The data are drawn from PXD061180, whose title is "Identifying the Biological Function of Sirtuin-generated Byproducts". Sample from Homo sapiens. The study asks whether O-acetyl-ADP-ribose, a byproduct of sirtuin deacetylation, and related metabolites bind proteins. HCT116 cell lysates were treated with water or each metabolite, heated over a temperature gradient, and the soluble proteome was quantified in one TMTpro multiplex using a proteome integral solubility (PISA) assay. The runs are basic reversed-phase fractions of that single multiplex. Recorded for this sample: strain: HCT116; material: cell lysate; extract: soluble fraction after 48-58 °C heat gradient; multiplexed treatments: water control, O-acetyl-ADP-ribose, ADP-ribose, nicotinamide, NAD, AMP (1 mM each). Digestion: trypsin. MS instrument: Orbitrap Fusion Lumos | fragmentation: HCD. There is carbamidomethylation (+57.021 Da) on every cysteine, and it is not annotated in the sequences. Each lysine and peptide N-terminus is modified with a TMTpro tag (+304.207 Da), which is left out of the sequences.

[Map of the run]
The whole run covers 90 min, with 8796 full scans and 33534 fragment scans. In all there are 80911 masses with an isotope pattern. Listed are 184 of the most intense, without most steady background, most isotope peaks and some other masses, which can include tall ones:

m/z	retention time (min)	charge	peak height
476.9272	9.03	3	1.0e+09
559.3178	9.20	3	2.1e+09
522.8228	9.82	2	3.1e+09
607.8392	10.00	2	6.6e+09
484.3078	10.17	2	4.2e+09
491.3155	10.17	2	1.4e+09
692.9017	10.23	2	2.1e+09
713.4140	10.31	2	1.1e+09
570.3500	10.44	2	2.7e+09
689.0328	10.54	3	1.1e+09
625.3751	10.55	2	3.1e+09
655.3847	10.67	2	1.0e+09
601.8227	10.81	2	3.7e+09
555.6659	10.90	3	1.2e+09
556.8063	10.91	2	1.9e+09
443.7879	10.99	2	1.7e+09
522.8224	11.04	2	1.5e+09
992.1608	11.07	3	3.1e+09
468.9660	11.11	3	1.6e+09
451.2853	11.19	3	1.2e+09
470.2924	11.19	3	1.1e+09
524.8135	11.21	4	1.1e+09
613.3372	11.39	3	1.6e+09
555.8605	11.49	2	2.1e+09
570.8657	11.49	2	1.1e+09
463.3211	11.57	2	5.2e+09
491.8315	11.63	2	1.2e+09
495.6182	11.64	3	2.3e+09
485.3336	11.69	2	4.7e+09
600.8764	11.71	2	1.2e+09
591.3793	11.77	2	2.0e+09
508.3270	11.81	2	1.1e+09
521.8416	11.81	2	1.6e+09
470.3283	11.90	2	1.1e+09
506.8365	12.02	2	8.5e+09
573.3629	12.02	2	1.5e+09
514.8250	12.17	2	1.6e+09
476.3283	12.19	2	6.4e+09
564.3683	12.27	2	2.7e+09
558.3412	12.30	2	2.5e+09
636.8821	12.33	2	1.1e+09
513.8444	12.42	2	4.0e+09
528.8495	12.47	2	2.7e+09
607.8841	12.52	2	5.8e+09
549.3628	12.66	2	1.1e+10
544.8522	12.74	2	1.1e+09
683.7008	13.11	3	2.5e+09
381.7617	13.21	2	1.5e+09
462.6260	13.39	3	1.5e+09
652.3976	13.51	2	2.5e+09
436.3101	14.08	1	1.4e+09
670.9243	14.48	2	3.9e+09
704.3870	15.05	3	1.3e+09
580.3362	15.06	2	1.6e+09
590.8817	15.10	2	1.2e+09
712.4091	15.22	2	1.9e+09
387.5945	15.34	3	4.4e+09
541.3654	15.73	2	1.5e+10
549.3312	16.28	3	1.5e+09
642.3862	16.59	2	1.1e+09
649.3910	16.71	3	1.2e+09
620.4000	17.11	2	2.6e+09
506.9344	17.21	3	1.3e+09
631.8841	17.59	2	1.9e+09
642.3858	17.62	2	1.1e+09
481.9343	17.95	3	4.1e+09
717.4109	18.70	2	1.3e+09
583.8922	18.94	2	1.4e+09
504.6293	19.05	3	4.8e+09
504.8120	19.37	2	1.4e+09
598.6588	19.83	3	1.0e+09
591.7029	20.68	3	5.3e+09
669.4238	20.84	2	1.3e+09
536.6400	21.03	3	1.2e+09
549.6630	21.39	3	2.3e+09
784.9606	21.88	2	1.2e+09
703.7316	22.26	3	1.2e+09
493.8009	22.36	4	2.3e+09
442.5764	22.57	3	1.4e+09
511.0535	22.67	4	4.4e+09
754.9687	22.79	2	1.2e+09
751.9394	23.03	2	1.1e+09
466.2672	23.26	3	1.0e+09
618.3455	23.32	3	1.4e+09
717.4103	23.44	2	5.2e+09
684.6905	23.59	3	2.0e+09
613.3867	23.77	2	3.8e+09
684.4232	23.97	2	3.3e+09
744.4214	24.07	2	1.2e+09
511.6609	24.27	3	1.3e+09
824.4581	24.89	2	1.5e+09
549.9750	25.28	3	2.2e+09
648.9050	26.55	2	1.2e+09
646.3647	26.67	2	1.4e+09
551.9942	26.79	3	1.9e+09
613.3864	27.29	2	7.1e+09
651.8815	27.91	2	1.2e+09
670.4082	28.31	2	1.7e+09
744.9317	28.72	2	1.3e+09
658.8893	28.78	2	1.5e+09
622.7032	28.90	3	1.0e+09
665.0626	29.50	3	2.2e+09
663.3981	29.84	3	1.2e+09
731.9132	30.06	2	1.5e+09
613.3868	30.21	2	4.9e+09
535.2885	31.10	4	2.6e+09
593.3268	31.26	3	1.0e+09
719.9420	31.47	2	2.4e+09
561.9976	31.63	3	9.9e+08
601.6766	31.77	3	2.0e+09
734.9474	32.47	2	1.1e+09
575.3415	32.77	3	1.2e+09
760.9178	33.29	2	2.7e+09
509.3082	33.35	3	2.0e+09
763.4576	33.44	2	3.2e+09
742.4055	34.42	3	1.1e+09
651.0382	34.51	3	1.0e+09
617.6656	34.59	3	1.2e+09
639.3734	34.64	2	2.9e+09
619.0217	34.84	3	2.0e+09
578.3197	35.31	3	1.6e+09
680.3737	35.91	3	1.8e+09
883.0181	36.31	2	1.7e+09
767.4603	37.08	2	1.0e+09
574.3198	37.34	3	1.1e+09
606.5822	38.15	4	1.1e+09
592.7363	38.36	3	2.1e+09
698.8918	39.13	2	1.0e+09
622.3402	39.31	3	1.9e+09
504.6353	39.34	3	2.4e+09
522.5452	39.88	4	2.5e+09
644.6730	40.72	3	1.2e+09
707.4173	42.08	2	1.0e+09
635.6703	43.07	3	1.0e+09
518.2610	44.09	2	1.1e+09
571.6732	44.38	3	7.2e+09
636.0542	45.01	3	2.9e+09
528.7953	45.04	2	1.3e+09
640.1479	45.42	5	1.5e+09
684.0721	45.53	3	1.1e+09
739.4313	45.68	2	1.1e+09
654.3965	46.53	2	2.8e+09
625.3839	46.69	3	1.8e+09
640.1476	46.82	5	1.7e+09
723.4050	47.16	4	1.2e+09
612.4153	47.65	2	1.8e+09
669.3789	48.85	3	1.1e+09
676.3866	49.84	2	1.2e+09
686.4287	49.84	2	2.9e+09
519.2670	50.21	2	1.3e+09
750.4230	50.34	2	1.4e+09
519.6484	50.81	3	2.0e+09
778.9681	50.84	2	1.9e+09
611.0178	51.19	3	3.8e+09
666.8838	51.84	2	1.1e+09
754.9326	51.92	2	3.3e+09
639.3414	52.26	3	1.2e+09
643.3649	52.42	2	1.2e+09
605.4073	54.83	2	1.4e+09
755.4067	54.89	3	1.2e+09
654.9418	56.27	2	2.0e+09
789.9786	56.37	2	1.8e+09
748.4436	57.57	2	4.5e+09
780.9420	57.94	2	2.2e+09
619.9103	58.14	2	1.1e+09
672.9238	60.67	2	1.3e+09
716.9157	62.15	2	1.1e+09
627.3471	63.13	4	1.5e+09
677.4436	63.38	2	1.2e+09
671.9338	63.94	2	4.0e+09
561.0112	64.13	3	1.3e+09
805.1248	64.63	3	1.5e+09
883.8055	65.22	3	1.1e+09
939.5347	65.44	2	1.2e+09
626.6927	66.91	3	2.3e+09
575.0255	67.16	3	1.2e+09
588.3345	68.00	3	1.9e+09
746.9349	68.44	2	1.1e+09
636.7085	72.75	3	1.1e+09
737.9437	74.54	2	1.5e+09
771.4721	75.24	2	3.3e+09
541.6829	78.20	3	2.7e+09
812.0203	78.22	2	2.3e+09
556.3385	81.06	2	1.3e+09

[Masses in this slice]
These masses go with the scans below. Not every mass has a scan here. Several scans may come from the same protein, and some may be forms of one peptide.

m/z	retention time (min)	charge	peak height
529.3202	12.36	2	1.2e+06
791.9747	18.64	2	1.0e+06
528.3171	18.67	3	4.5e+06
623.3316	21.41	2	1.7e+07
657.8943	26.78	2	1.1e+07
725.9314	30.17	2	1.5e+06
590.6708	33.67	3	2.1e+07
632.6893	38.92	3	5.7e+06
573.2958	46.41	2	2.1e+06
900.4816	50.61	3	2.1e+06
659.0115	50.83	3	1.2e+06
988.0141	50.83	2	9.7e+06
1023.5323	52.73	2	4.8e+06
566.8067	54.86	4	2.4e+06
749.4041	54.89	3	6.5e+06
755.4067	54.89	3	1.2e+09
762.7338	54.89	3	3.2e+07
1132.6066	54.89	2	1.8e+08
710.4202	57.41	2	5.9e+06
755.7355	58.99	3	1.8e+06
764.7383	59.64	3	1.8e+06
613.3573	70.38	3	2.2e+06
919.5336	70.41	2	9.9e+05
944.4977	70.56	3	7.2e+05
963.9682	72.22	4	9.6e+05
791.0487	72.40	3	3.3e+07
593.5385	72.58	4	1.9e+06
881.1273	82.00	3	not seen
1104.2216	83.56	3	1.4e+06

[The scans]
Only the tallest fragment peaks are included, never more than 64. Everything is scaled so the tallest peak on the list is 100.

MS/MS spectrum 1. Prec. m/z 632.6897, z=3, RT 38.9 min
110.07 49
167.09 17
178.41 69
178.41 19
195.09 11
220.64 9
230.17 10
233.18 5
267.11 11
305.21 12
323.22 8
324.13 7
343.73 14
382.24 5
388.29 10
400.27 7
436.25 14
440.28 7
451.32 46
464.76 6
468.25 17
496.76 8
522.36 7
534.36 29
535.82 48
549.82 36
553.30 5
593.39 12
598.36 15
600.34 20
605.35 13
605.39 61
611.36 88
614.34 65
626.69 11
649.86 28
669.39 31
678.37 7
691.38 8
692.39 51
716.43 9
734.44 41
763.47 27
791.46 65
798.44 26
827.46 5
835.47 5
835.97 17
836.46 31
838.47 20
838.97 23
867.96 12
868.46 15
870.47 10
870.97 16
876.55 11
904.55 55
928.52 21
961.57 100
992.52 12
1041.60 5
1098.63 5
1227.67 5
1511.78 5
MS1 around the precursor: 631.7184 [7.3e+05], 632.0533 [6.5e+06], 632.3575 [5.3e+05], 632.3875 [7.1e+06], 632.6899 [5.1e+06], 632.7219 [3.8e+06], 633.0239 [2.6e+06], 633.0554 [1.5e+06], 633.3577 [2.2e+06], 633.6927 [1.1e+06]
Assignment: Q(-nh3)LYVLGHEAM(ox)K
Reliability: 0.70
Close rivals: none in contention
Peak identities: 110.07 -> immonium H | 167.09 -> GH-CO internal | 195.09 -> GH internal | 267.11 -> HE internal | 305.21 -> intact tag | 324.13 -> GHE internal | 436.25 -> y5-CH4SO 2+ | 451.32 -> y1 | 464.76 -> y6-CH4SO 2+ | 468.25 -> y5 2+ | 496.76 -> y6 2+ | 534.36 -> y2-CH4SO | 549.82 -> b7 2+ | 553.30 -> y7 2+ | 598.36 -> y2 | 605.39 -> y3-CH4SO | 611.36 -> p-CH4SO 3+ | 614.34 -> b8 2+ | 626.69 -> p-H2O 3+ | 649.86 -> b9 2+ | 669.39 -> y3 | 692.39 -> b3 | 734.44 -> y4-CH4SO | 763.47 -> a4 | 791.46 -> b4 | 798.44 -> y4 | 876.55 -> a5 | 904.55 -> b5 | 928.52 -> y6-CH4SO | 961.57 -> b6 | 992.52 -> y6 | 1041.60 -> y7-CH4SO | 1098.63 -> b7 | 1227.67 -> b8

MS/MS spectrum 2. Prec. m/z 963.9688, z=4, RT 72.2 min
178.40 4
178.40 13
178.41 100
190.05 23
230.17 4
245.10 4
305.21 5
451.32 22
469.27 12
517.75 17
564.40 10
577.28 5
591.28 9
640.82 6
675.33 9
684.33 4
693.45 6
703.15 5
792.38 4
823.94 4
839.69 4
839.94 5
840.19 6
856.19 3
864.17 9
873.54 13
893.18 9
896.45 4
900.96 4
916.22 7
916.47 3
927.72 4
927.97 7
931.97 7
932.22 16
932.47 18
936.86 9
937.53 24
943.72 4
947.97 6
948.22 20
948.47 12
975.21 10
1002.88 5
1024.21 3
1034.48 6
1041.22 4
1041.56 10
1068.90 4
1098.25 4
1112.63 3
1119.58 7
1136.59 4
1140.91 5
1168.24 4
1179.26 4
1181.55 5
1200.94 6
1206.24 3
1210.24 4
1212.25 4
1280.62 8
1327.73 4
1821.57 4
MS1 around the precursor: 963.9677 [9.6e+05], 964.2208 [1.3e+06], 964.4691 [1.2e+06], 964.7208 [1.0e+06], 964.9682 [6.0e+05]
Assignment: HGFESGDFVSFSEVQGM(ox)VELNGNQPM(ox)EIK
Reliability: 0.90
Close rivals: none in contention
Peak identities: 305.21 -> intact tag | 451.32 -> y1 | 469.27 -> y5 2+ | 517.75 -> b7 2+ | 564.40 -> y2 | 591.28 -> b8 2+ | 640.82 -> b9 2+ | 675.33 -> b10-H2O 2+ | 684.33 -> b10 2+ | 693.45 -> y3 | 792.38 -> b12-H2O 2+ | 873.54 -> y5-CH4SO | 937.53 -> y5 | 947.97 -> p-CH4SO 4+ | 948.22 -> p-CH4SO 4+ 13C | 948.47 -> p-CH4SO 4+ 13C2 | 1034.48 -> b7 | 1181.55 -> b8 | 1280.62 -> b9

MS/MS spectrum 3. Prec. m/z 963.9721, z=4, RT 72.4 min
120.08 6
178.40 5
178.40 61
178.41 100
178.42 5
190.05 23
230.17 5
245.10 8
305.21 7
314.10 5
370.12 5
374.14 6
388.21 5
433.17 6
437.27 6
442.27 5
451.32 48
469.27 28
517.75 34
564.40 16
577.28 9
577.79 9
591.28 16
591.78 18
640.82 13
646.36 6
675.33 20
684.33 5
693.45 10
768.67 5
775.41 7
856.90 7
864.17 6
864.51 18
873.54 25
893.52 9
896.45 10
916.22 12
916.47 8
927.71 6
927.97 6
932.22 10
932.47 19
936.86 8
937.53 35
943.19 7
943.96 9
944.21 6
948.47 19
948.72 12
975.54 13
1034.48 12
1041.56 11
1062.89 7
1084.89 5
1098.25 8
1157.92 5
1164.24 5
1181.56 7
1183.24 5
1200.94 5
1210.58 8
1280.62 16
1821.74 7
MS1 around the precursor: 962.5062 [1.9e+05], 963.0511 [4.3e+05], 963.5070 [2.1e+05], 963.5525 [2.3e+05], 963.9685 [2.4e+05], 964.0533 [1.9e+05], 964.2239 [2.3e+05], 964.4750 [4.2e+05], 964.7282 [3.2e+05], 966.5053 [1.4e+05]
The same precursor as scan 2 and at about the same time. The peaks in common include scan 2's b9, b9 2+, b10 2+, y1, y2, y3, y5 and y5 2+.
Assignment: HGFESGDFVSFSEVQGM(ox)VELNGNQPM(ox)EIK
Reliability: 0.90
Close rivals: none in contention
Peak identities: 120.08 -> immonium F | 305.21 -> intact tag | 374.14 -> PM(ox)E internal | 388.21 -> b4 2+ | 433.17 -> GM(ox)VE internal | 437.27 -> y5-CH4SO 2+ | 442.27 -> b1 | 451.32 -> y1 | 469.27 -> y5 2+ | 517.75 -> b7 2+ | 564.40 -> y2 | 591.28 -> b8 2+ | 591.78 -> b8 2+ 13C | 640.82 -> b9 2+ | 646.36 -> b3 | 675.33 -> b10-H2O 2+ | 684.33 -> b10 2+ | 693.45 -> y3 | 775.41 -> b4 | 856.90 -> b13-H2O 2+ | 873.54 -> y5-CH4SO | 937.53 -> y5 | 1034.48 -> b7 | 1181.56 -> b8 | 1280.62 -> b9

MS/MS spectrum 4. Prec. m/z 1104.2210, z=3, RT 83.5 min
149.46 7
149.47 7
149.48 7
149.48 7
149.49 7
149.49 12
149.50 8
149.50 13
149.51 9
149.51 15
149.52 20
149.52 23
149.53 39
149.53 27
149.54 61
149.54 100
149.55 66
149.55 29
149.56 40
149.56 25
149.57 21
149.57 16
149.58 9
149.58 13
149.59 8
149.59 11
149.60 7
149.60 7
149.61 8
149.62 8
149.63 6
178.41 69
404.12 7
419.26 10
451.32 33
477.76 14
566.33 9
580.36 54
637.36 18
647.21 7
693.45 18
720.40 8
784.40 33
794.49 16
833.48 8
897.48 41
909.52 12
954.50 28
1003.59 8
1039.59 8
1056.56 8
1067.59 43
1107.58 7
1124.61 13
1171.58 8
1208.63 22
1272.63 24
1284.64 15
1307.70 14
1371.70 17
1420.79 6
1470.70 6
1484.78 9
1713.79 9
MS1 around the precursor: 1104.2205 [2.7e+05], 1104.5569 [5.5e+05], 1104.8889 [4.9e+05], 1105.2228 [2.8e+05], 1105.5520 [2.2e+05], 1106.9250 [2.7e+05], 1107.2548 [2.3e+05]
Assignment: NFAM(ox)IGLGCGEGGEIIVTDM(ox)DTIEK
Reliability: 0.99
Close rivals: none in contention
Peak identities: 404.12 -> GCGE internal | 419.26 -> b1 | 451.32 -> y1 | 566.33 -> b2 | 580.36 -> y2 | 637.36 -> b3 | 693.45 -> y3 | 720.40 -> b4-CH4SO | 784.40 -> b4 | 794.49 -> y4 | 833.48 -> b5-CH4SO | 897.48 -> b5 | 909.52 -> y5 | 954.50 -> b6 | 1003.59 -> b7-CH4SO | 1039.59 -> a7 | 1056.56 -> y6 | 1067.59 -> b7 | 1107.58 -> b8-NH3 | 1124.61 -> b8 | 1171.58 -> y7 | 1208.63 -> y8-CH4SO | 1272.63 -> y8 | 1284.64 -> b9 | 1307.70 -> y9-CH4SO | 1371.70 -> y9 | 1420.79 -> y10-CH4SO | 1470.70 -> b11 | 1484.78 -> y10 | 1713.79 -> b14

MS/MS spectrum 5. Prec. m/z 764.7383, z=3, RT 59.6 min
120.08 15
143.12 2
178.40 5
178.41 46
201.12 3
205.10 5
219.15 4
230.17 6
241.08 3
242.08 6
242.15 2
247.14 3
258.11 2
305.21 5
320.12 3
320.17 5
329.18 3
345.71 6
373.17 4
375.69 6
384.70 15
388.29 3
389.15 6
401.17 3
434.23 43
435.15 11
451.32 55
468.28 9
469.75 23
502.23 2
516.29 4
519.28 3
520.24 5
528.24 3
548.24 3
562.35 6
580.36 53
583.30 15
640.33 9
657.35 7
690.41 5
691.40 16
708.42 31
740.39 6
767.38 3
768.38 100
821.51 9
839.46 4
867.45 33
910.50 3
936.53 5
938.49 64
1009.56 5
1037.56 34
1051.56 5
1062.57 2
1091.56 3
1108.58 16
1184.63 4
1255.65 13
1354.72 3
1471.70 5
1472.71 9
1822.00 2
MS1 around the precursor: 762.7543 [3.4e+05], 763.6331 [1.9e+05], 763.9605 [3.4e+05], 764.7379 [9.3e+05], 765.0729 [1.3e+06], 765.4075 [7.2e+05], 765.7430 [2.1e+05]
Assignment: YDGQVAVFGS(fo)DLQEK
Reliability: 0.90
Close rivals: none in contention
Peak identities: 120.08 -> immonium F | 205.10 -> FG internal | 219.15 -> VF-CO internal | 242.15 -> LQ internal | 247.14 -> VF internal | 258.11 -> QE internal | 305.21 -> intact tag | 320.12 -> FGS(fo) internal | 345.71 -> y3-H2O 2+ | 401.17 -> GS(fo)DL internal | 435.15 -> FGS(fo)D internal | 451.32 -> y1 | 468.28 -> b1 | 562.35 -> y2-H2O | 580.36 -> y2 | 583.30 -> b2 | 640.33 -> b3 | 690.41 -> y3-H2O | 691.40 -> y3-NH3 | 708.42 -> y3 | 740.39 -> a4 | 768.38 -> b4 | 821.51 -> y4 | 839.46 -> a5 | 867.45 -> b5 | 910.50 -> a6 | 936.53 -> y5 | 938.49 -> b6 | 1009.56 -> a7 | 1037.56 -> b7 | 1051.56 -> y6 | 1091.56 -> y7-NH3 | 1108.58 -> y7 | 1184.63 -> b8 | 1255.65 -> y8 | 1354.72 -> y9 | 1471.70 -> b11 | 1472.71 -> b11 13C

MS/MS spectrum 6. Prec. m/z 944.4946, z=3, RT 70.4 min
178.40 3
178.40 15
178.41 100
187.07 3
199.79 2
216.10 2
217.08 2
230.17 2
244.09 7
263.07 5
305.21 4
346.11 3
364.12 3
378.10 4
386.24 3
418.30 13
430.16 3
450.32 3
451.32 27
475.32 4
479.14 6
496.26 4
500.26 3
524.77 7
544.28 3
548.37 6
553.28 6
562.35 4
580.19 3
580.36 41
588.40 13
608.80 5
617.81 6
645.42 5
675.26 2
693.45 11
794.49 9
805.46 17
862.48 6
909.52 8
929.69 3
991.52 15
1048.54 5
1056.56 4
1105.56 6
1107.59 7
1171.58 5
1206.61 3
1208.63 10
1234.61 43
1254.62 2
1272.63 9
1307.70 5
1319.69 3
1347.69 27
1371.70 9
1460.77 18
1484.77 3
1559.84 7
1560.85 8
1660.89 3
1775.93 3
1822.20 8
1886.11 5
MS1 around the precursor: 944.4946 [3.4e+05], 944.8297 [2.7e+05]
Compared with scan 4, the neutral mass is about 479.18 Da lighter. Recurring here: scan 4's y2, y3, y4, y5, y6, y7, y8 and y9. Moved by the same mass: that scan's b5 to 418.30 (b1 here), b6 to 475.32 (b2 here), b7 to 588.40 (b3 here), b8 to 645.42 (b4 here), b9 to 805.46 (b5 here).
Assignment: IGLGCGEGGEIIVTDM(ox)DTIEK
Reliability: 0.99
Close rivals: none in contention
Peak identities: 187.07 -> GE internal | 217.08 -> TD internal | 244.09 -> GEG internal | 263.07 -> DM(ox) internal | 305.21 -> intact tag | 346.11 -> TDM(ox)-H2O internal | 364.12 -> TDM(ox) internal | 378.10 -> DM(ox)D internal | 418.30 -> b1 | 451.32 -> y1 | 475.32 -> b2 | 479.14 -> TDM(ox)D internal | 562.35 -> y2-H2O | 580.36 -> y2 | 588.40 -> b3 | 645.42 -> b4 | 693.45 -> y3 | 794.49 -> y4 | 805.46 -> b5 | 862.48 -> b6 | 909.52 -> y5 | 991.52 -> b7 | 1048.54 -> b8 | 1056.56 -> y6 | 1105.56 -> b9 | 1107.59 -> y7-CH4SO | 1171.58 -> y7 | 1206.61 -> a10 | 1208.63 -> y8-CH4SO | 1234.61 -> b10 | 1254.62 -> y8-H2O | 1272.63 -> y8 | 1307.70 -> y9-CH4SO | 1319.69 -> a11 | 1347.69 -> b11 | 1371.70 -> y9 | 1460.77 -> b12 | 1559.84 -> b13 | 1560.85 -> b13 13C | 1660.89 -> b14 | 1775.93 -> b15

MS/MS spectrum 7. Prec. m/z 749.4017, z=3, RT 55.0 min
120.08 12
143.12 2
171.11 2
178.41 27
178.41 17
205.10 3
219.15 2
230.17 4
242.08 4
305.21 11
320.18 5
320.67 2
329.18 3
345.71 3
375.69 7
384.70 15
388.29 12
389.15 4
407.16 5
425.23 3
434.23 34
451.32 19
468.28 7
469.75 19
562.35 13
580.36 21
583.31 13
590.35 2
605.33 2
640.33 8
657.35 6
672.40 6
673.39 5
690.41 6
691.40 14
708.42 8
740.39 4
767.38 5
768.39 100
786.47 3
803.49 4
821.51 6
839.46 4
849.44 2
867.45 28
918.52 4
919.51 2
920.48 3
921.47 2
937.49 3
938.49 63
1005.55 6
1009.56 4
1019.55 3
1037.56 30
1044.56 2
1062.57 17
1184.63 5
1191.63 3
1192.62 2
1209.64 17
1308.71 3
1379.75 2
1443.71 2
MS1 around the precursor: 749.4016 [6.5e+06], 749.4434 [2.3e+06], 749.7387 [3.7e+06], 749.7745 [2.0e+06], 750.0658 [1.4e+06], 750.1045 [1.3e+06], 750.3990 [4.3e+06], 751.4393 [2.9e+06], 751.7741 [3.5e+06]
Assignment: YDGQVAVFGSDLQE(-h2o)K
Reliability: 0.40
Close rivals: YDGQVAVFGSD(-h2o)LQEK - 0.30
Peak identities (top candidate): 120.08 -> immonium F | 143.12 -> VA-CO internal | 171.11 -> VA internal | 205.10 -> FG internal | 305.21 -> intact tag | 345.71 -> y3 2+ | 407.16 -> FGSD internal | 451.32 -> y1 | 468.28 -> b1 | 562.35 -> y2 | 583.31 -> b2 | 605.33 -> y8 2+ | 640.33 -> b3 | 672.40 -> y3-H2O | 673.39 -> y3-NH3 | 690.41 -> y3 | 740.39 -> a4 | 768.39 -> b4 | 786.47 -> y4-NH3 | 803.49 -> y4 | 839.46 -> a5 | 849.44 -> b5-H2O | 867.45 -> b5 | 918.52 -> y5 | 920.48 -> b6-H2O | 921.47 -> b6-NH3 | 938.49 -> b6 | 1005.55 -> y6 | 1009.56 -> a7 | 1019.55 -> b7-H2O | 1037.56 -> b7 | 1044.56 -> y7-H2O | 1062.57 -> y7 | 1184.63 -> b8 | 1191.63 -> y8-H2O | 1192.62 -> y8-NH3 | 1209.64 -> y8 | 1308.71 -> y9 | 1379.75 -> y10 | 1443.71 -> b11

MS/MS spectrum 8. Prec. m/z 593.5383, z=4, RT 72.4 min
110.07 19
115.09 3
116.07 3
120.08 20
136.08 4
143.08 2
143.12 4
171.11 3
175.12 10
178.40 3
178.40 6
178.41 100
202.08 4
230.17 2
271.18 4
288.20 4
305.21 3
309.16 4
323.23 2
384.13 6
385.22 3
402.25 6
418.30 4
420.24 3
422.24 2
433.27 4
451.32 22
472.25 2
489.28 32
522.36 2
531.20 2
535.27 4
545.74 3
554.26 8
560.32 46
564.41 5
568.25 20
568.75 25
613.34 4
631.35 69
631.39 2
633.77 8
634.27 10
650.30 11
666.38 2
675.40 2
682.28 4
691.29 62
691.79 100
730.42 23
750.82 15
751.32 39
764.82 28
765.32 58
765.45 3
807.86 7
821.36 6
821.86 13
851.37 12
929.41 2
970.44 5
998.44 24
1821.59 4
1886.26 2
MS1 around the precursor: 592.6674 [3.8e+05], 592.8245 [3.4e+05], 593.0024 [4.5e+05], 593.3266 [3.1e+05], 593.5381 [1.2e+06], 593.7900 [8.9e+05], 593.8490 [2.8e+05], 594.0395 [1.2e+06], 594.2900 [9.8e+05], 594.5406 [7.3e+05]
Assignment: DDDSNFHMDFIVAASNLR
Reliability: 0.99
Close rivals: none in contention
Peak identities: 110.07 -> immonium H | 115.09 -> AA-CO internal | 120.08 -> immonium F | 143.08 -> AA internal | 143.12 -> VA-CO internal | 171.11 -> VA internal | 175.12 -> y1 | 202.08 -> SN internal | 271.18 -> y2-NH3 | 288.20 -> y2 | 305.21 -> intact tag | 384.13 -> HMD internal | 385.22 -> y3-NH3 | 402.25 -> y3 | 420.24 -> b1 | 472.25 -> y4-NH3 | 489.28 -> y4 | 531.20 -> FHMD internal | 535.27 -> b2 | 560.32 -> y5 | 568.25 -> b7 2+ | 568.75 -> b7 2+ 13C | 613.34 -> y6-H2O | 631.35 -> y6 | 633.77 -> b8 2+ | 634.27 -> b8 2+ 13C | 650.30 -> b3 | 682.28 -> b9-H2O 2+ | 691.29 -> b9 2+ | 691.79 -> b9 2+ 13C | 730.42 -> y7 | 764.82 -> b10 2+ | 821.36 -> b11 2+ | 851.37 -> b5 | 970.44 -> a6 | 998.44 -> b6

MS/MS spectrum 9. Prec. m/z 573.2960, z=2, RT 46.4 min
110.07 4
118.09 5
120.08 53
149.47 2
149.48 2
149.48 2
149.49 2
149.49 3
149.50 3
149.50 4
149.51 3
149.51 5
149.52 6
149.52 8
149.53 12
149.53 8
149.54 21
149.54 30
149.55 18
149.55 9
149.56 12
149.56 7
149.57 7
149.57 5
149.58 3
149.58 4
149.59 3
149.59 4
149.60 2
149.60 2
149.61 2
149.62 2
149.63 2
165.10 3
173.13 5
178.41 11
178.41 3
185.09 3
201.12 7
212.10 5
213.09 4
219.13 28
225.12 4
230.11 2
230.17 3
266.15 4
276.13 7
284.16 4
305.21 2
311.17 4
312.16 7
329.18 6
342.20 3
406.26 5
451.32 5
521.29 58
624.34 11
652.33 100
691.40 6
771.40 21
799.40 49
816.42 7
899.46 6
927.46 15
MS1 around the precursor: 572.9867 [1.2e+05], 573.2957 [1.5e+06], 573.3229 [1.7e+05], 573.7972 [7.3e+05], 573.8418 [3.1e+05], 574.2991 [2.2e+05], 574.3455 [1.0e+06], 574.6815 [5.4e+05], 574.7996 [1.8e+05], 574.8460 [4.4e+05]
Assignment: TDMFQTV
Reliability: 0.98
Close rivals: none in contention
Peak identities: 118.09 -> y1 | 120.08 -> immonium F | 201.12 -> y2-H2O | 212.10 -> QT-H2O internal | 219.13 -> y2 | 230.11 -> QT internal | 276.13 -> FQ internal | 305.21 -> intact tag | 329.18 -> y3-H2O | 406.26 -> b1 | 521.29 -> b2 | 624.34 -> a3 | 652.33 -> b3 | 771.40 -> a4 | 799.40 -> b4 | 899.46 -> a5 | 927.46 -> b5

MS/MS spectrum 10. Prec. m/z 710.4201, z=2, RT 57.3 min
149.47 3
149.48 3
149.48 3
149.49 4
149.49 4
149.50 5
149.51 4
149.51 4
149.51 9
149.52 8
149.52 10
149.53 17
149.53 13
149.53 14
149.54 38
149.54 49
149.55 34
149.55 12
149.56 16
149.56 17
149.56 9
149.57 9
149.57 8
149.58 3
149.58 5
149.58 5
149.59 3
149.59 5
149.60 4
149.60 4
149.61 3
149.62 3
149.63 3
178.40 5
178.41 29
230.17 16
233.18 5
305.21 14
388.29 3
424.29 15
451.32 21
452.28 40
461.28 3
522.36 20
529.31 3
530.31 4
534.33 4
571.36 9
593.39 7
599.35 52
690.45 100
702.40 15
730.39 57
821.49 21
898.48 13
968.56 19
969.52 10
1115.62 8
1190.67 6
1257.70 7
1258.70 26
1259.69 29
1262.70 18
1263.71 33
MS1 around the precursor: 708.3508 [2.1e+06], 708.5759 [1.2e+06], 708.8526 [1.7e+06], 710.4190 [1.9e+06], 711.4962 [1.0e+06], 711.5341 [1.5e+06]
Assignment: FFMPAAK
Reliability: 0.99
Close rivals: none in contention
Peak identities: 305.21 -> intact tag | 424.29 -> a1 | 451.32 -> y1 | 452.28 -> b1 | 522.36 -> y2 | 571.36 -> a2 | 593.39 -> y3 | 599.35 -> b2 | 690.45 -> y4 | 702.40 -> a3 | 730.39 -> b3 | 821.49 -> y5 | 898.48 -> b5 | 968.56 -> y6 | 969.52 -> b6

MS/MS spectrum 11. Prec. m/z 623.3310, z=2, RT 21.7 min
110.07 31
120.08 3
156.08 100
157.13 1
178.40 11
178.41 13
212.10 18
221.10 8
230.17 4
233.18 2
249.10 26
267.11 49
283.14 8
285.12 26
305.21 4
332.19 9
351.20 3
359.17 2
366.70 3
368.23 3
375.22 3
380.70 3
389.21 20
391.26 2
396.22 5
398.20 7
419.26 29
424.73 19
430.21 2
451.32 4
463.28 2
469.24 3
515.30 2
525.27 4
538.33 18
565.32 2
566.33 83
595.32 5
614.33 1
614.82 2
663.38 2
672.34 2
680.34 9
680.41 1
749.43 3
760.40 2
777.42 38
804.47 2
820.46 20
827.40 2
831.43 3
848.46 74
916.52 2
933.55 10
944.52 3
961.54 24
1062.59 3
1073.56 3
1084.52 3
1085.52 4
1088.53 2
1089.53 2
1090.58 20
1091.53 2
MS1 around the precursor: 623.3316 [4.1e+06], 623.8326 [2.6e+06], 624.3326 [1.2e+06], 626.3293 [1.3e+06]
Assignment: NFPNAIEH
Reliability: 0.99
Close rivals: none in contention
Peak identities: 110.07 -> immonium H | 120.08 -> immonium F | 156.08 -> y1 | 212.10 -> PN internal | 267.11 -> y2-H2O | 283.14 -> y5-H2O 2+ | 285.12 -> y2 | 305.21 -> intact tag | 359.17 -> FPN internal | 391.26 -> a1 | 396.22 -> PNAI internal | 398.20 -> y3 | 419.26 -> b1 | 430.21 -> FPNA internal | 469.24 -> y4 | 525.27 -> PNAIE internal | 538.33 -> a2 | 566.33 -> b2 | 614.33 -> p-H2O 2+ | 614.82 -> p-NH3 2+ | 663.38 -> b3 | 680.34 -> y6 | 749.43 -> a4 | 760.40 -> b4-NH3 | 777.42 -> b4 | 820.46 -> a5 | 827.40 -> y7 | 831.43 -> b5-NH3 | 848.46 -> b5 | 933.55 -> a6 | 944.52 -> b6-NH3 | 961.54 -> b6 | 1062.59 -> a7 | 1073.56 -> b7-NH3 | 1090.58 -> b7

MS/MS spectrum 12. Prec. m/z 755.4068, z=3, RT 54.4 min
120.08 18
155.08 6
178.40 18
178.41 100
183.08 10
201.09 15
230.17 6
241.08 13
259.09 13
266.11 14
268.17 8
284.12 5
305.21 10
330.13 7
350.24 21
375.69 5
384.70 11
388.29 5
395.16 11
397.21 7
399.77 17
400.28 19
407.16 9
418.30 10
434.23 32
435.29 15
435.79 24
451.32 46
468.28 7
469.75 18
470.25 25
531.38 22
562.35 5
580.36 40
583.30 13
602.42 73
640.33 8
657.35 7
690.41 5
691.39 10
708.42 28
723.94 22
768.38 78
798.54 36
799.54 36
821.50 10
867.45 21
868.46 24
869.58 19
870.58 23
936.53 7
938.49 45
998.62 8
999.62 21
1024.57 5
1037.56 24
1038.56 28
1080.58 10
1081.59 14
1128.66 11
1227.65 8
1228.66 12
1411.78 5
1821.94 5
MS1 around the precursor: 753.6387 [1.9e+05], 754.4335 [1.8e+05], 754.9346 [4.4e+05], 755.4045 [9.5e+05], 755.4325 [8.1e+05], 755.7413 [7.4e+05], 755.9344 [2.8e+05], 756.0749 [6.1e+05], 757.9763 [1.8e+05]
Against scan 5, this peptide measures about 27.99 Da lighter. The peaks in common include that scan's b5, b6, b7, y1, y2, y3, y4 and y5. Shifted by that mass: that scan's y7 to 1080.58, y8 to 1227.65.
Assignment: YDGQVAVFGSDLQEK
Reliability: 0.99
Close rivals: none in contention
Peak identities: 120.08 -> immonium F | 305.21 -> intact tag | 407.16 -> FGSD internal | 451.32 -> y1 | 468.28 -> b1 | 562.35 -> y2-H2O | 580.36 -> y2 | 583.30 -> b2 | 640.33 -> b3 | 690.41 -> y3-H2O | 691.39 -> y3-NH3 | 708.42 -> y3 | 768.38 -> b4 | 821.50 -> y4 | 867.45 -> b5 | 936.53 -> y5 | 938.49 -> b6 | 1037.56 -> b7 | 1038.56 -> b7 13C | 1080.58 -> y7 | 1227.65 -> y8

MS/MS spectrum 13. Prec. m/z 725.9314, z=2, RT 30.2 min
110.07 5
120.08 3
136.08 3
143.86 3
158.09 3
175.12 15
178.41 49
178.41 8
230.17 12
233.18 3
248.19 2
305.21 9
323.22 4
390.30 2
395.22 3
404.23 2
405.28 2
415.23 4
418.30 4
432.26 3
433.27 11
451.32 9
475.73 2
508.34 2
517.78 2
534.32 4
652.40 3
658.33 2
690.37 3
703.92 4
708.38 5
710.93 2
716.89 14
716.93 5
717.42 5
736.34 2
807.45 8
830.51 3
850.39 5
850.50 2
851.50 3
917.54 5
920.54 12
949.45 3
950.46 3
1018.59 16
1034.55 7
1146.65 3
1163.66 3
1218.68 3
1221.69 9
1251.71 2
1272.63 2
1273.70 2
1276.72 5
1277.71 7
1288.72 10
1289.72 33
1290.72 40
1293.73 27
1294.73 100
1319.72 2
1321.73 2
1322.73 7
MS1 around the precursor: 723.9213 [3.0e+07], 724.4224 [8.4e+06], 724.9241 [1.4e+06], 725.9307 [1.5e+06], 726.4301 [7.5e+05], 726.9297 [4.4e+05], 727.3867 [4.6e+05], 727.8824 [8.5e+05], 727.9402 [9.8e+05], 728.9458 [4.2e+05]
Assignment: QTSSVLVSGLR
Reliability: 0.99
Close rivals: none in contention
Peak identities: 158.09 -> y1-NH3 | 175.12 -> y1 | 305.21 -> intact tag | 405.28 -> a1 | 415.23 -> y4-NH3 | 432.26 -> y4 | 433.27 -> b1 | 534.32 -> b2 | 690.37 -> b4-H2O | 708.38 -> b4 | 716.93 -> p-H2O 2+ | 717.42 -> p-NH3 2+ | 807.45 -> b5 | 830.51 -> y8 | 917.54 -> y9 | 920.54 -> b6 | 1018.59 -> y10 | 1163.66 -> b9

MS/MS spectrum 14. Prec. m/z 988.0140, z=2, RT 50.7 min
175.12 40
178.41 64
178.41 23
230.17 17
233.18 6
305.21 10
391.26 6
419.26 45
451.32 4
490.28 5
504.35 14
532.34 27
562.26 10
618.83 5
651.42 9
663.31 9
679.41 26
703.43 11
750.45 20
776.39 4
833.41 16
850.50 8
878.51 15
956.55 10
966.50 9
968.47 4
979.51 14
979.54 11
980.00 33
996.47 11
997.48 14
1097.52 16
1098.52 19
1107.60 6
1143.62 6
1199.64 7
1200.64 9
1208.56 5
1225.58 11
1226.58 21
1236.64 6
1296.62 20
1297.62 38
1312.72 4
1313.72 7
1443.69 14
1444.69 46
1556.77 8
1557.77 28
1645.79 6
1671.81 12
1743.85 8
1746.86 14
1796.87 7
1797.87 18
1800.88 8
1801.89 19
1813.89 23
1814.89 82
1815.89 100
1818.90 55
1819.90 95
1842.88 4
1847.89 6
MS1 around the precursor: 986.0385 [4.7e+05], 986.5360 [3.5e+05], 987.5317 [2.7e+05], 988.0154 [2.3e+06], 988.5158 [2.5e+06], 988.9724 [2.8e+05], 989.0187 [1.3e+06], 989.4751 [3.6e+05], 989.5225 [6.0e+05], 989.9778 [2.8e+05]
Assignment: NLFAQTYGLTGSQDR
Reliability: 0.99
Close rivals: none in contention
Peak identities: 175.12 -> y1 | 305.21 -> intact tag | 391.26 -> a1 | 419.26 -> b1 | 504.35 -> a2 | 532.34 -> b2 | 562.26 -> y5 | 651.42 -> a3 | 663.31 -> y6 | 679.41 -> b3 | 750.45 -> b4 | 776.39 -> y7 | 833.41 -> y8 | 878.51 -> b5 | 979.54 -> b6 | 996.47 -> y9 | 1097.52 -> y10 | 1098.52 -> y10 13C | 1199.64 -> b8 | 1200.64 -> b8 13C | 1208.56 -> y11-NH3 | 1225.58 -> y11 | 1296.62 -> y12 | 1312.72 -> b9 | 1313.72 -> b9 13C | 1443.69 -> y13 | 1556.77 -> y14

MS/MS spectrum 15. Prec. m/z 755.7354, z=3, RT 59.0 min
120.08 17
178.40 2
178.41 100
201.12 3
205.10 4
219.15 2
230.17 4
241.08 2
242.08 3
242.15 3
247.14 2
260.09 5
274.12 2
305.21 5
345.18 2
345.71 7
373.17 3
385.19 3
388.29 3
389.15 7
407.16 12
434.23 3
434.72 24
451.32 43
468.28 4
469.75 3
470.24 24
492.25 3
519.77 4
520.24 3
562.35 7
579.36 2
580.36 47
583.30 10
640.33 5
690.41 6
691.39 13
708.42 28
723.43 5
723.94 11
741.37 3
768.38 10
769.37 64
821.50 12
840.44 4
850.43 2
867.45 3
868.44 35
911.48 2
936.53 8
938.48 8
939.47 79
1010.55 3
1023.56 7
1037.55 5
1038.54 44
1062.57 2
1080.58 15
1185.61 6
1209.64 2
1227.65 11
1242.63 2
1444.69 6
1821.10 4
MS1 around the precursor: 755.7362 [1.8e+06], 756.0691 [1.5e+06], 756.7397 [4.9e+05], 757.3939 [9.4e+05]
Against scan 12, this peptide measures about 0.99 Da heavier. Recurring here: that scan's b3, y1, y2, y3, y4, y5, y7 and y8. Moved by the same mass: that scan's b4 to 769.37, b5 to 868.44, b6 to 939.47, b7 to 1038.54.
Assignment: YDGQ(deam)VAVFGSDLQEK
Reliability: 0.99
Close rivals: none in contention
Peak identities: 120.08 -> immonium F | 205.10 -> FG internal | 219.15 -> VF-CO internal | 242.08 -> GSD-H2O internal | 242.15 -> LQ internal | 247.14 -> VF internal | 260.09 -> GSD internal | 305.21 -> intact tag | 345.71 -> y3-H2O 2+ | 373.17 -> GSDL internal | 407.16 -> FGSD internal | 451.32 -> y1 | 468.28 -> b1 | 562.35 -> y2-H2O | 580.36 -> y2 | 583.30 -> b2 | 640.33 -> b3 | 690.41 -> y3-H2O | 691.39 -> y3-NH3 | 708.42 -> y3 | 741.37 -> a4 | 769.37 -> b4 | 821.50 -> y4 | 840.44 -> a5 | 850.43 -> b5-H2O | 868.44 -> b5 | 911.48 -> a6 | 936.53 -> y5 | 939.47 -> b6 | 1010.55 -> a7 | 1023.56 -> y6 | 1038.54 -> b7 | 1062.57 -> y7-H2O | 1080.58 -> y7 | 1185.61 -> b8 | 1209.64 -> y8-H2O | 1227.65 -> y8 | 1242.63 -> b9 | 1444.69 -> b11

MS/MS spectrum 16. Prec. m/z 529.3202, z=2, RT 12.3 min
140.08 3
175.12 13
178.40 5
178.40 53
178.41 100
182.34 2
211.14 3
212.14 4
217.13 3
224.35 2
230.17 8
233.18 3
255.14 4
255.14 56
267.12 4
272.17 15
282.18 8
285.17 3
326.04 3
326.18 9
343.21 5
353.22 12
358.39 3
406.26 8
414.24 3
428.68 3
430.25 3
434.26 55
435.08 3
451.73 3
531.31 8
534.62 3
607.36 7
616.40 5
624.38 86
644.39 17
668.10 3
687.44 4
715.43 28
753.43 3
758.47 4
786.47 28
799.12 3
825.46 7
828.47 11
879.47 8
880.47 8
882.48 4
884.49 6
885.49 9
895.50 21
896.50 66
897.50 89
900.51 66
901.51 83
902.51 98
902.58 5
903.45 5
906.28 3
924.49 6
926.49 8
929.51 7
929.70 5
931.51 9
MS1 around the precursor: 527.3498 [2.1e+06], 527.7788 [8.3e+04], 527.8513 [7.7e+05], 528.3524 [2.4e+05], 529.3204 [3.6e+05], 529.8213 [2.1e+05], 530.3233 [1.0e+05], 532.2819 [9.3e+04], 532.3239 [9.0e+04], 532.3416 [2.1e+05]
Assignment: EPLAAPR
Reliability: 0.99
Close rivals: none in contention
Peak identities: 175.12 -> y1 | 255.14 -> y2-NH3 | 272.17 -> y2 | 282.18 -> PLA internal | 326.18 -> y3-NH3 | 343.21 -> y3 | 353.22 -> PLAA internal | 406.26 -> a1 | 414.24 -> y4 | 434.26 -> b1 | 531.31 -> b2 | 607.36 -> y6-NH3 | 616.40 -> a3 | 624.38 -> y6 | 644.39 -> b3 | 687.44 -> a4 | 715.43 -> b4 | 758.47 -> a5 | 786.47 -> b5

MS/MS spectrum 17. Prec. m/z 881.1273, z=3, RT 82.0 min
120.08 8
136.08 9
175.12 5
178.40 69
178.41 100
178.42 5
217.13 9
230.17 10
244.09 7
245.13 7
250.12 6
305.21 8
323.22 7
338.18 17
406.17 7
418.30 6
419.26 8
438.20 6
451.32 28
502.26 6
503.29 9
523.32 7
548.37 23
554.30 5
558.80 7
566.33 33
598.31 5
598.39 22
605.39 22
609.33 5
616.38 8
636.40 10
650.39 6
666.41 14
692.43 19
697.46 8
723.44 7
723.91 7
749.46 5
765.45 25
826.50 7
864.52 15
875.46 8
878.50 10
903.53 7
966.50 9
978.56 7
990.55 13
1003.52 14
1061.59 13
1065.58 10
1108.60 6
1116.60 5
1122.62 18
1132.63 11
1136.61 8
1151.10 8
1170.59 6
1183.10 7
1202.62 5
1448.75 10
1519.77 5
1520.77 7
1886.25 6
Assignment: NFPPDQLTSSGAPFWSGPK
Reliability: 0.90
Close rivals: none in contention
Peak identities: 120.08 -> immonium F | 305.21 -> intact tag | 419.26 -> b1 | 438.20 -> PPDQ internal | 451.32 -> y1 | 548.37 -> y2 | 566.33 -> b2 | 605.39 -> y3 | 692.43 -> y4 | 875.46 -> b5 | 878.50 -> y5 | 1003.52 -> b6 | 1116.60 -> b7 | 1122.62 -> y7 | 1519.77 -> b12 | 1520.77 -> b12 13C

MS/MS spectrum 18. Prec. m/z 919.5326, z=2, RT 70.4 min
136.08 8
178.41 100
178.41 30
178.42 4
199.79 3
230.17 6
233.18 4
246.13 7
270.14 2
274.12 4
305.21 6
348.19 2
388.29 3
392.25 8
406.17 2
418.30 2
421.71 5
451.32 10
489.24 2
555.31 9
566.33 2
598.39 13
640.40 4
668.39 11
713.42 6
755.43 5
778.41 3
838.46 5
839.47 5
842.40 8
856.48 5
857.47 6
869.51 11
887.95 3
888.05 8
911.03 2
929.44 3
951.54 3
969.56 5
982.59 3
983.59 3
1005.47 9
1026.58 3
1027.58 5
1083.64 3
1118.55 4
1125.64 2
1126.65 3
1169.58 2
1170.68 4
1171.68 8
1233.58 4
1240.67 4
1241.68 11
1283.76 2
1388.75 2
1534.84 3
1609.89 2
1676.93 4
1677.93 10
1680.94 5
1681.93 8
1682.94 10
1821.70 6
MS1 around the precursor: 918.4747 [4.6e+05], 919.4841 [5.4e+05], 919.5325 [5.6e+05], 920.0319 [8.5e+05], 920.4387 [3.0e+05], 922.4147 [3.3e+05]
Assignment: SYISTIGVDFK
Reliability: 0.99
Close rivals: none in contention
Peak identities: 136.08 -> immonium Y | 305.21 -> intact tag | 392.25 -> b1 | 451.32 -> y1 | 555.31 -> b2 | 598.39 -> y2 | 640.40 -> a3 | 668.39 -> b3 | 713.42 -> y3 | 755.43 -> b4 | 838.46 -> b5-H2O | 856.48 -> b5 | 869.51 -> y5 | 911.03 -> p-NH3 2+ | 951.54 -> b6-H2O | 969.56 -> b6 | 982.59 -> y6 | 983.59 -> y6 13C | 1026.58 -> b7 | 1083.64 -> y7 | 1125.64 -> b8 | 1126.65 -> b8 13C | 1170.68 -> y8 | 1240.67 -> b9 | 1283.76 -> y9

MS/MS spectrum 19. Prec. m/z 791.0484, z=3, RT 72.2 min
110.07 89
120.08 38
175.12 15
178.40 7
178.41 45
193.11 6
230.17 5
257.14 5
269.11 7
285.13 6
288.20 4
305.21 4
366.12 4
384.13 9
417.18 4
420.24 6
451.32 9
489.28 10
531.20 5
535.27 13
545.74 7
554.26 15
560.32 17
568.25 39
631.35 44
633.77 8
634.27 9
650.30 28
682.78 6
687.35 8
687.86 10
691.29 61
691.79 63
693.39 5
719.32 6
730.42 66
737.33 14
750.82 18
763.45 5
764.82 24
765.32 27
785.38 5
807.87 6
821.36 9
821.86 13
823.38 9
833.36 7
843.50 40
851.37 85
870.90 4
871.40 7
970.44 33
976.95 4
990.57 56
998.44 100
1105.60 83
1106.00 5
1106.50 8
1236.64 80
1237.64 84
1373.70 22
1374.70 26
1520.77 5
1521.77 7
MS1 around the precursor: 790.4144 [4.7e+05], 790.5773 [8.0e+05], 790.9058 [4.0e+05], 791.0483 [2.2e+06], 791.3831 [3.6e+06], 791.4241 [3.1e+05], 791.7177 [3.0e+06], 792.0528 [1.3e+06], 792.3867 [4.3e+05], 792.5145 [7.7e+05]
Same neutral mass as scan 8, in a different charge state and at about the same time. The peaks in common include scan 8's b10 2+, b11 2+, y1, y2, y4, y5, y6 and y7.
Assignment: DDDSNFHMDFIVAASNLR
Reliability: 0.99
Close rivals: none in contention
Peak identities: 110.07 -> immonium H | 120.08 -> immonium F | 175.12 -> y1 | 257.14 -> FH-CO internal | 269.11 -> HM internal | 285.13 -> FH internal | 288.20 -> y2 | 305.21 -> intact tag | 384.13 -> HMD internal | 420.24 -> b1 | 489.28 -> y4 | 531.20 -> FHMD internal | 535.27 -> b2 | 560.32 -> y5 | 568.25 -> b7 2+ | 631.35 -> y6 | 633.77 -> b8 2+ | 634.27 -> b8 2+ 13C | 650.30 -> b3 | 682.78 -> b9-NH3 2+ | 687.35 -> y12 2+ | 687.86 -> y12 2+ 13C | 691.29 -> b9 2+ | 691.79 -> b9 2+ 13C | 719.32 -> b4-H2O | 730.42 -> y7 | 737.33 -> b4 | 764.82 -> b10 2+ | 765.32 -> b10 2+ 13C | 785.38 -> p-NH3 3+ | 821.36 -> b11 2+ | 821.86 -> b11 2+ 13C | 823.38 -> a5 | 833.36 -> b5-H2O | 843.50 -> y8 | 851.37 -> b5 | 870.90 -> b12 2+ | 871.40 -> b12 2+ 13C | 970.44 -> a6 | 990.57 -> y9 | 998.44 -> b6 | 1105.60 -> y10 | 1236.64 -> y11 | 1237.64 -> y11 13C | 1373.70 -> y12 | 1374.70 -> y12 13C | 1520.77 -> y13 | 1521.77 -> y13 13C

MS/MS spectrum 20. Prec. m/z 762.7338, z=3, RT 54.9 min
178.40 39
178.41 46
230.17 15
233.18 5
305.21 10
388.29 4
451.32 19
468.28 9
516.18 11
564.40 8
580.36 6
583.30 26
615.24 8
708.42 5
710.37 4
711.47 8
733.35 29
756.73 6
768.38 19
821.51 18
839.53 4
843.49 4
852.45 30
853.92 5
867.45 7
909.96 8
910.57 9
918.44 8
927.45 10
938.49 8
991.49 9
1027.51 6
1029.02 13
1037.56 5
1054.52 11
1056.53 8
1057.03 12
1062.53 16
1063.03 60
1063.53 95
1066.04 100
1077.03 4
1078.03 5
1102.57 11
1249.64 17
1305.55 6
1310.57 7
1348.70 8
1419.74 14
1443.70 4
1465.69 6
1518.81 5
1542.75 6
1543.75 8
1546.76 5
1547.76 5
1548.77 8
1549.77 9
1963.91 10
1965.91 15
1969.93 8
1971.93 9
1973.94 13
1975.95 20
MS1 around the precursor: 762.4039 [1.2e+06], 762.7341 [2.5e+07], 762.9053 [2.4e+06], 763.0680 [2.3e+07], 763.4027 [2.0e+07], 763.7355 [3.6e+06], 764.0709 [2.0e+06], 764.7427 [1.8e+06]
Against scan 12, the neutral mass is about 21.98 Da heavier. Recurring here: that scan's b4, b5, b6, b7, y1, y2, y3 and y4. Shifted by that mass: scan 12's y7 to 1102.57, y8 to 1249.64.
Assignment: YDGQVAVFGSDLQEK plus a sodium ion in place of a proton (+21.982 Da), site not determined
Reliability: 0.90
Close rivals: none in contention
Peak identities: 305.21 -> intact tag | 451.32 -> y1 | 468.28 -> b1 | 580.36 -> y2 | 583.30 -> b2 | 708.42 -> y3 | 710.37 -> y10 2+ | 756.73 -> p-H2O 3+ | 768.38 -> b4 | 821.51 -> y4 | 852.45 -> y13 2+ | 867.45 -> b5 | 909.96 -> y14 2+ | 938.49 -> b6 | 1037.56 -> b7 | 1102.57 -> y7 | 1249.64 -> y8 | 1348.70 -> y9 | 1419.74 -> y10 | 1465.69 -> b11 | 1518.81 -> y11

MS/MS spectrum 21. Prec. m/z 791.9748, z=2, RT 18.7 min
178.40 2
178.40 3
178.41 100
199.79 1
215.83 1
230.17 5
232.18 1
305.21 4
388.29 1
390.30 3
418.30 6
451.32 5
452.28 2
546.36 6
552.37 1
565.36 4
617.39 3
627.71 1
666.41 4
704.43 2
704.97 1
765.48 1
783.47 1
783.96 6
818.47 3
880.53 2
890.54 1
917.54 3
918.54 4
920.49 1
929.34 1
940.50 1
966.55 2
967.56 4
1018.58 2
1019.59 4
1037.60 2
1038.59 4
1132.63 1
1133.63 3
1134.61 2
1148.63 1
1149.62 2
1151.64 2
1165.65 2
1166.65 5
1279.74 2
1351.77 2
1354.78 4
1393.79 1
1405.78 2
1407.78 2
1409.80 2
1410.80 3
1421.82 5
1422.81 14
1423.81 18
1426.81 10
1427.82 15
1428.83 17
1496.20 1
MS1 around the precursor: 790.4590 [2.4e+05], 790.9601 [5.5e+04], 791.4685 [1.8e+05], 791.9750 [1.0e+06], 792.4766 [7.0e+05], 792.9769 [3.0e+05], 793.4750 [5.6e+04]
Assignment: LQASNVTNK
Reliability: 0.99
Close rivals: none in contention
Peak identities: 305.21 -> intact tag | 390.30 -> a1 | 418.30 -> b1 | 451.32 -> y1 | 546.36 -> b2 | 565.36 -> y2 | 617.39 -> b3 | 666.41 -> y3 | 704.43 -> b4 | 765.48 -> y4 | 818.47 -> b5 | 917.54 -> b6 | 966.55 -> y6 | 1018.58 -> b7 | 1019.59 -> y7-H2O | 1037.60 -> y7 | 1132.63 -> b8 | 1148.63 -> y8-NH3 | 1165.65 -> y8

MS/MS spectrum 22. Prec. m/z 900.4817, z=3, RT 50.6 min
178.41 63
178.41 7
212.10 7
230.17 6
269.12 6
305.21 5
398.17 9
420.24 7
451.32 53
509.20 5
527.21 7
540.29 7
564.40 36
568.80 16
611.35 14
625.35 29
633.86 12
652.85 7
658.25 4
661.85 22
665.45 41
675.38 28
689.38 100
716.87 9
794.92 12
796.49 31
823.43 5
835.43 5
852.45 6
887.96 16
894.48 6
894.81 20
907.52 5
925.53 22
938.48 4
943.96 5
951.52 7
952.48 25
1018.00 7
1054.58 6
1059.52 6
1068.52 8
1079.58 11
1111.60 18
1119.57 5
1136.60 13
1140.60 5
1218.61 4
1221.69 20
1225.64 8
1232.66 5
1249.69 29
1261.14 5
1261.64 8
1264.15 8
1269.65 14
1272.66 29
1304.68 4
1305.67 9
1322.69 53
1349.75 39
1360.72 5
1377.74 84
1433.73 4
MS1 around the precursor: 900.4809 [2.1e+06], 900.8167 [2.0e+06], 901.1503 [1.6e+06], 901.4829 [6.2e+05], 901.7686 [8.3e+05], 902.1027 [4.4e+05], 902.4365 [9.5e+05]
Assignment: DRFEVQGLQPNGEEMTLK
Reliability: 0.99
Close rivals: none in contention
Peak identities: 212.10 -> PN internal | 269.12 -> PNG internal | 305.21 -> intact tag | 398.17 -> PNGE internal | 420.24 -> b1 | 451.32 -> y1 | 527.21 -> PNGEE internal | 540.29 -> b6 2+ | 564.40 -> y2 | 568.80 -> b7 2+ | 625.35 -> b8 2+ | 652.85 -> y9-H2O 2+ | 658.25 -> PNGEEM internal | 661.85 -> y9 2+ | 665.45 -> y3 | 689.38 -> b9 2+ | 716.87 -> y10-H2O 2+ | 794.92 -> b11 2+ | 796.49 -> y4 | 823.43 -> b12 2+ | 835.43 -> b4-NH3 | 852.45 -> b4 | 887.96 -> b13 2+ | 894.48 -> p-H2O 3+ | 894.81 -> p-NH3 3+ | 907.52 -> y5-H2O | 925.53 -> y5 | 943.96 -> b14-NH3 2+ | 951.52 -> b5 | 952.48 -> b14 2+ | 1018.00 -> b15 2+ | 1054.58 -> y6 | 1059.52 -> b16-H2O 2+ | 1068.52 -> b16 2+ | 1079.58 -> b6 | 1111.60 -> y7 | 1119.57 -> b7-NH3 | 1136.60 -> b7 | 1140.60 -> y17 2+ | 1221.69 -> a8 | 1225.64 -> y8 | 1232.66 -> b8-NH3 | 1249.69 -> b8 | 1304.68 -> y9-H2O | 1305.67 -> y9-NH3 | 1322.69 -> y9 | 1349.75 -> a9 | 1360.72 -> b9-NH3 | 1377.74 -> b9 | 1433.73 -> y10-NH3

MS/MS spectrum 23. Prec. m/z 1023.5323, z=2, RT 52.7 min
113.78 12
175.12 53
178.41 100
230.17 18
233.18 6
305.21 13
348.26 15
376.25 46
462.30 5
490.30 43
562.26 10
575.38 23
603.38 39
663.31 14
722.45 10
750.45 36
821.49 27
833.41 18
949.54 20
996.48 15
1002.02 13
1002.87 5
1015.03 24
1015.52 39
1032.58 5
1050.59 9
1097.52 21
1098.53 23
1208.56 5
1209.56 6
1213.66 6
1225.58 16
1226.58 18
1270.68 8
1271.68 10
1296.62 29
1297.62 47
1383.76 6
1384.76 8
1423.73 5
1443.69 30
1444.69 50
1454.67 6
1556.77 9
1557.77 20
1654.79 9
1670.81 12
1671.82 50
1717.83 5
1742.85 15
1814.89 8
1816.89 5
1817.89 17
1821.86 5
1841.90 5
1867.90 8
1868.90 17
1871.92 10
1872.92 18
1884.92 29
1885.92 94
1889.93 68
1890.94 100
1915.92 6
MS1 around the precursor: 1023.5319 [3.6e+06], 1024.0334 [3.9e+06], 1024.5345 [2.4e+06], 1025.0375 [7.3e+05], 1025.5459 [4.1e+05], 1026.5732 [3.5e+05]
Against scan 14, the neutral mass is about 71.04 Da heavier. The peaks in common include scan 14's y6, y8, y9, y10, y11, y12, y13 and y14. Shifted by that mass: scan 14's b1 to 490.30 (b2 here), b2 to 603.38 (b3 here), b3 to 750.45 (b4 here), b4 to 821.49 (b5 here), b5 to 949.54 (b6 here).
Assignment: ANLFAQTYGLTGSQDR
Reliability: 0.99
Close rivals: none in contention
Peak identities: 175.12 -> y1 | 305.21 -> intact tag | 348.26 -> a1 | 376.25 -> b1 | 462.30 -> a2 | 490.30 -> b2 | 562.26 -> y5 | 575.38 -> a3 | 603.38 -> b3 | 663.31 -> y6 | 722.45 -> a4 | 750.45 -> b4 | 821.49 -> b5 | 833.41 -> y8 | 949.54 -> b6 | 996.48 -> y9 | 1015.03 -> p-NH3 2+ | 1015.52 -> p-NH3 2+ 13C | 1032.58 -> b7-H2O | 1050.59 -> b7 | 1097.52 -> y10 | 1098.53 -> y10 13C | 1208.56 -> y11-NH3 | 1209.56 -> y11-NH3 13C | 1213.66 -> b8 | 1225.58 -> y11 | 1226.58 -> y11 13C | 1270.68 -> b9 | 1271.68 -> b9 13C | 1296.62 -> y12 | 1383.76 -> b10 | 1384.76 -> b10 13C | 1443.69 -> y13 | 1444.69 -> y13 13C | 1556.77 -> y14 | 1670.81 -> y15

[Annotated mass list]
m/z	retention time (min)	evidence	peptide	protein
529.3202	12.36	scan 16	EPLAAPR	UBA1
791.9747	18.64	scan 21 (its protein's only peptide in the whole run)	LQASNVTNK	RALY (rests on one peptide)
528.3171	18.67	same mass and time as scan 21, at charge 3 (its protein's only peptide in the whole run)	LQASNVTNK	RALY (rests on one peptide)
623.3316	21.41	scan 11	NFPNAIEH	UBA1
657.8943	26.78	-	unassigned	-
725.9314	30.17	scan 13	QTSSVLVSGLR	UBA1
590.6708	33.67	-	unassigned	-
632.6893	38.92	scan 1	Q(-nh3)LYVLGHEAM(ox)K (uncertain)	UBA1, if the peptide is right
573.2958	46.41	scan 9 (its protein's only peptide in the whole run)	TDMFQTV	TAGLN (rests on one peptide)
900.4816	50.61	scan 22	DRFEVQGLQPNGEEMTLK	UBA1
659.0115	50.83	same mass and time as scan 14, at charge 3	NLFAQTYGLTGSQDR	UBA1
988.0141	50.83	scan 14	NLFAQTYGLTGSQDR	UBA1
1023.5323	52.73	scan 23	ANLFAQTYGLTGSQDR	UBA1
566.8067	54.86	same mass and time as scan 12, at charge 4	YDGQVAVFGSDLQEK	UBA1
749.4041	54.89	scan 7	YDGQVAVFGSDLQE(-h2o)K (only a guess)	UBA1, if the peptide is right
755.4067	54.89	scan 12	YDGQVAVFGSDLQEK	UBA1
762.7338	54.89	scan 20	YDGQVAVFGSDLQEK plus a sodium ion in place of a proton (+21.982 Da), site not determined	UBA1
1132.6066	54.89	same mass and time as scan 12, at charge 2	YDGQVAVFGSDLQEK	UBA1
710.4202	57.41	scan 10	FFMPAAK	UBA1
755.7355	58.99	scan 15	YDGQ(deam)VAVFGSDLQEK	UBA1
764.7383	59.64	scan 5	YDGQVAVFGS(fo)DLQEK	UBA1
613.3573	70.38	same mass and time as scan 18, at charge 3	SYISTIGVDFK	RAB1A (or a close relative)
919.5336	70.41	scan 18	SYISTIGVDFK	RAB1A (or a close relative)
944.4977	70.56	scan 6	IGLGCGEGGEIIVTDM(ox)DTIEK	UBA1
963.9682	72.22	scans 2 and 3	HGFESGDFVSFSEVQGM(ox)VELNGNQPM(ox)EIK	UBA1
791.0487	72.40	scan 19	DDDSNFHMDFIVAASNLR	UBA1
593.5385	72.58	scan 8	DDDSNFHMDFIVAASNLR	UBA1
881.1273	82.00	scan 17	NFPPDQLTSSGAPFWSGPK	UBA1
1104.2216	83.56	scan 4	NFAM(ox)IGLGCGEGGEIIVTDM(ox)DTIEK	UBA1

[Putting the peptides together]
- Scans 2, 3, 4, 5, 6, 8, 10, 11, 12, 13, 14, 15, 16, 17, 19, 20, 22 and 23: 13 peptides of Ubiquitin-like modifier-activating enzyme 1 (UBA1, P22314). These scans cover residues 71-81, 240-268, 451-465, 486-510, 636-643, 728-746, 769-784, 852-869, 938-944, 956-973 and 1000-1006 of its 1058 residues. Scans 1 and 7 may belong here too.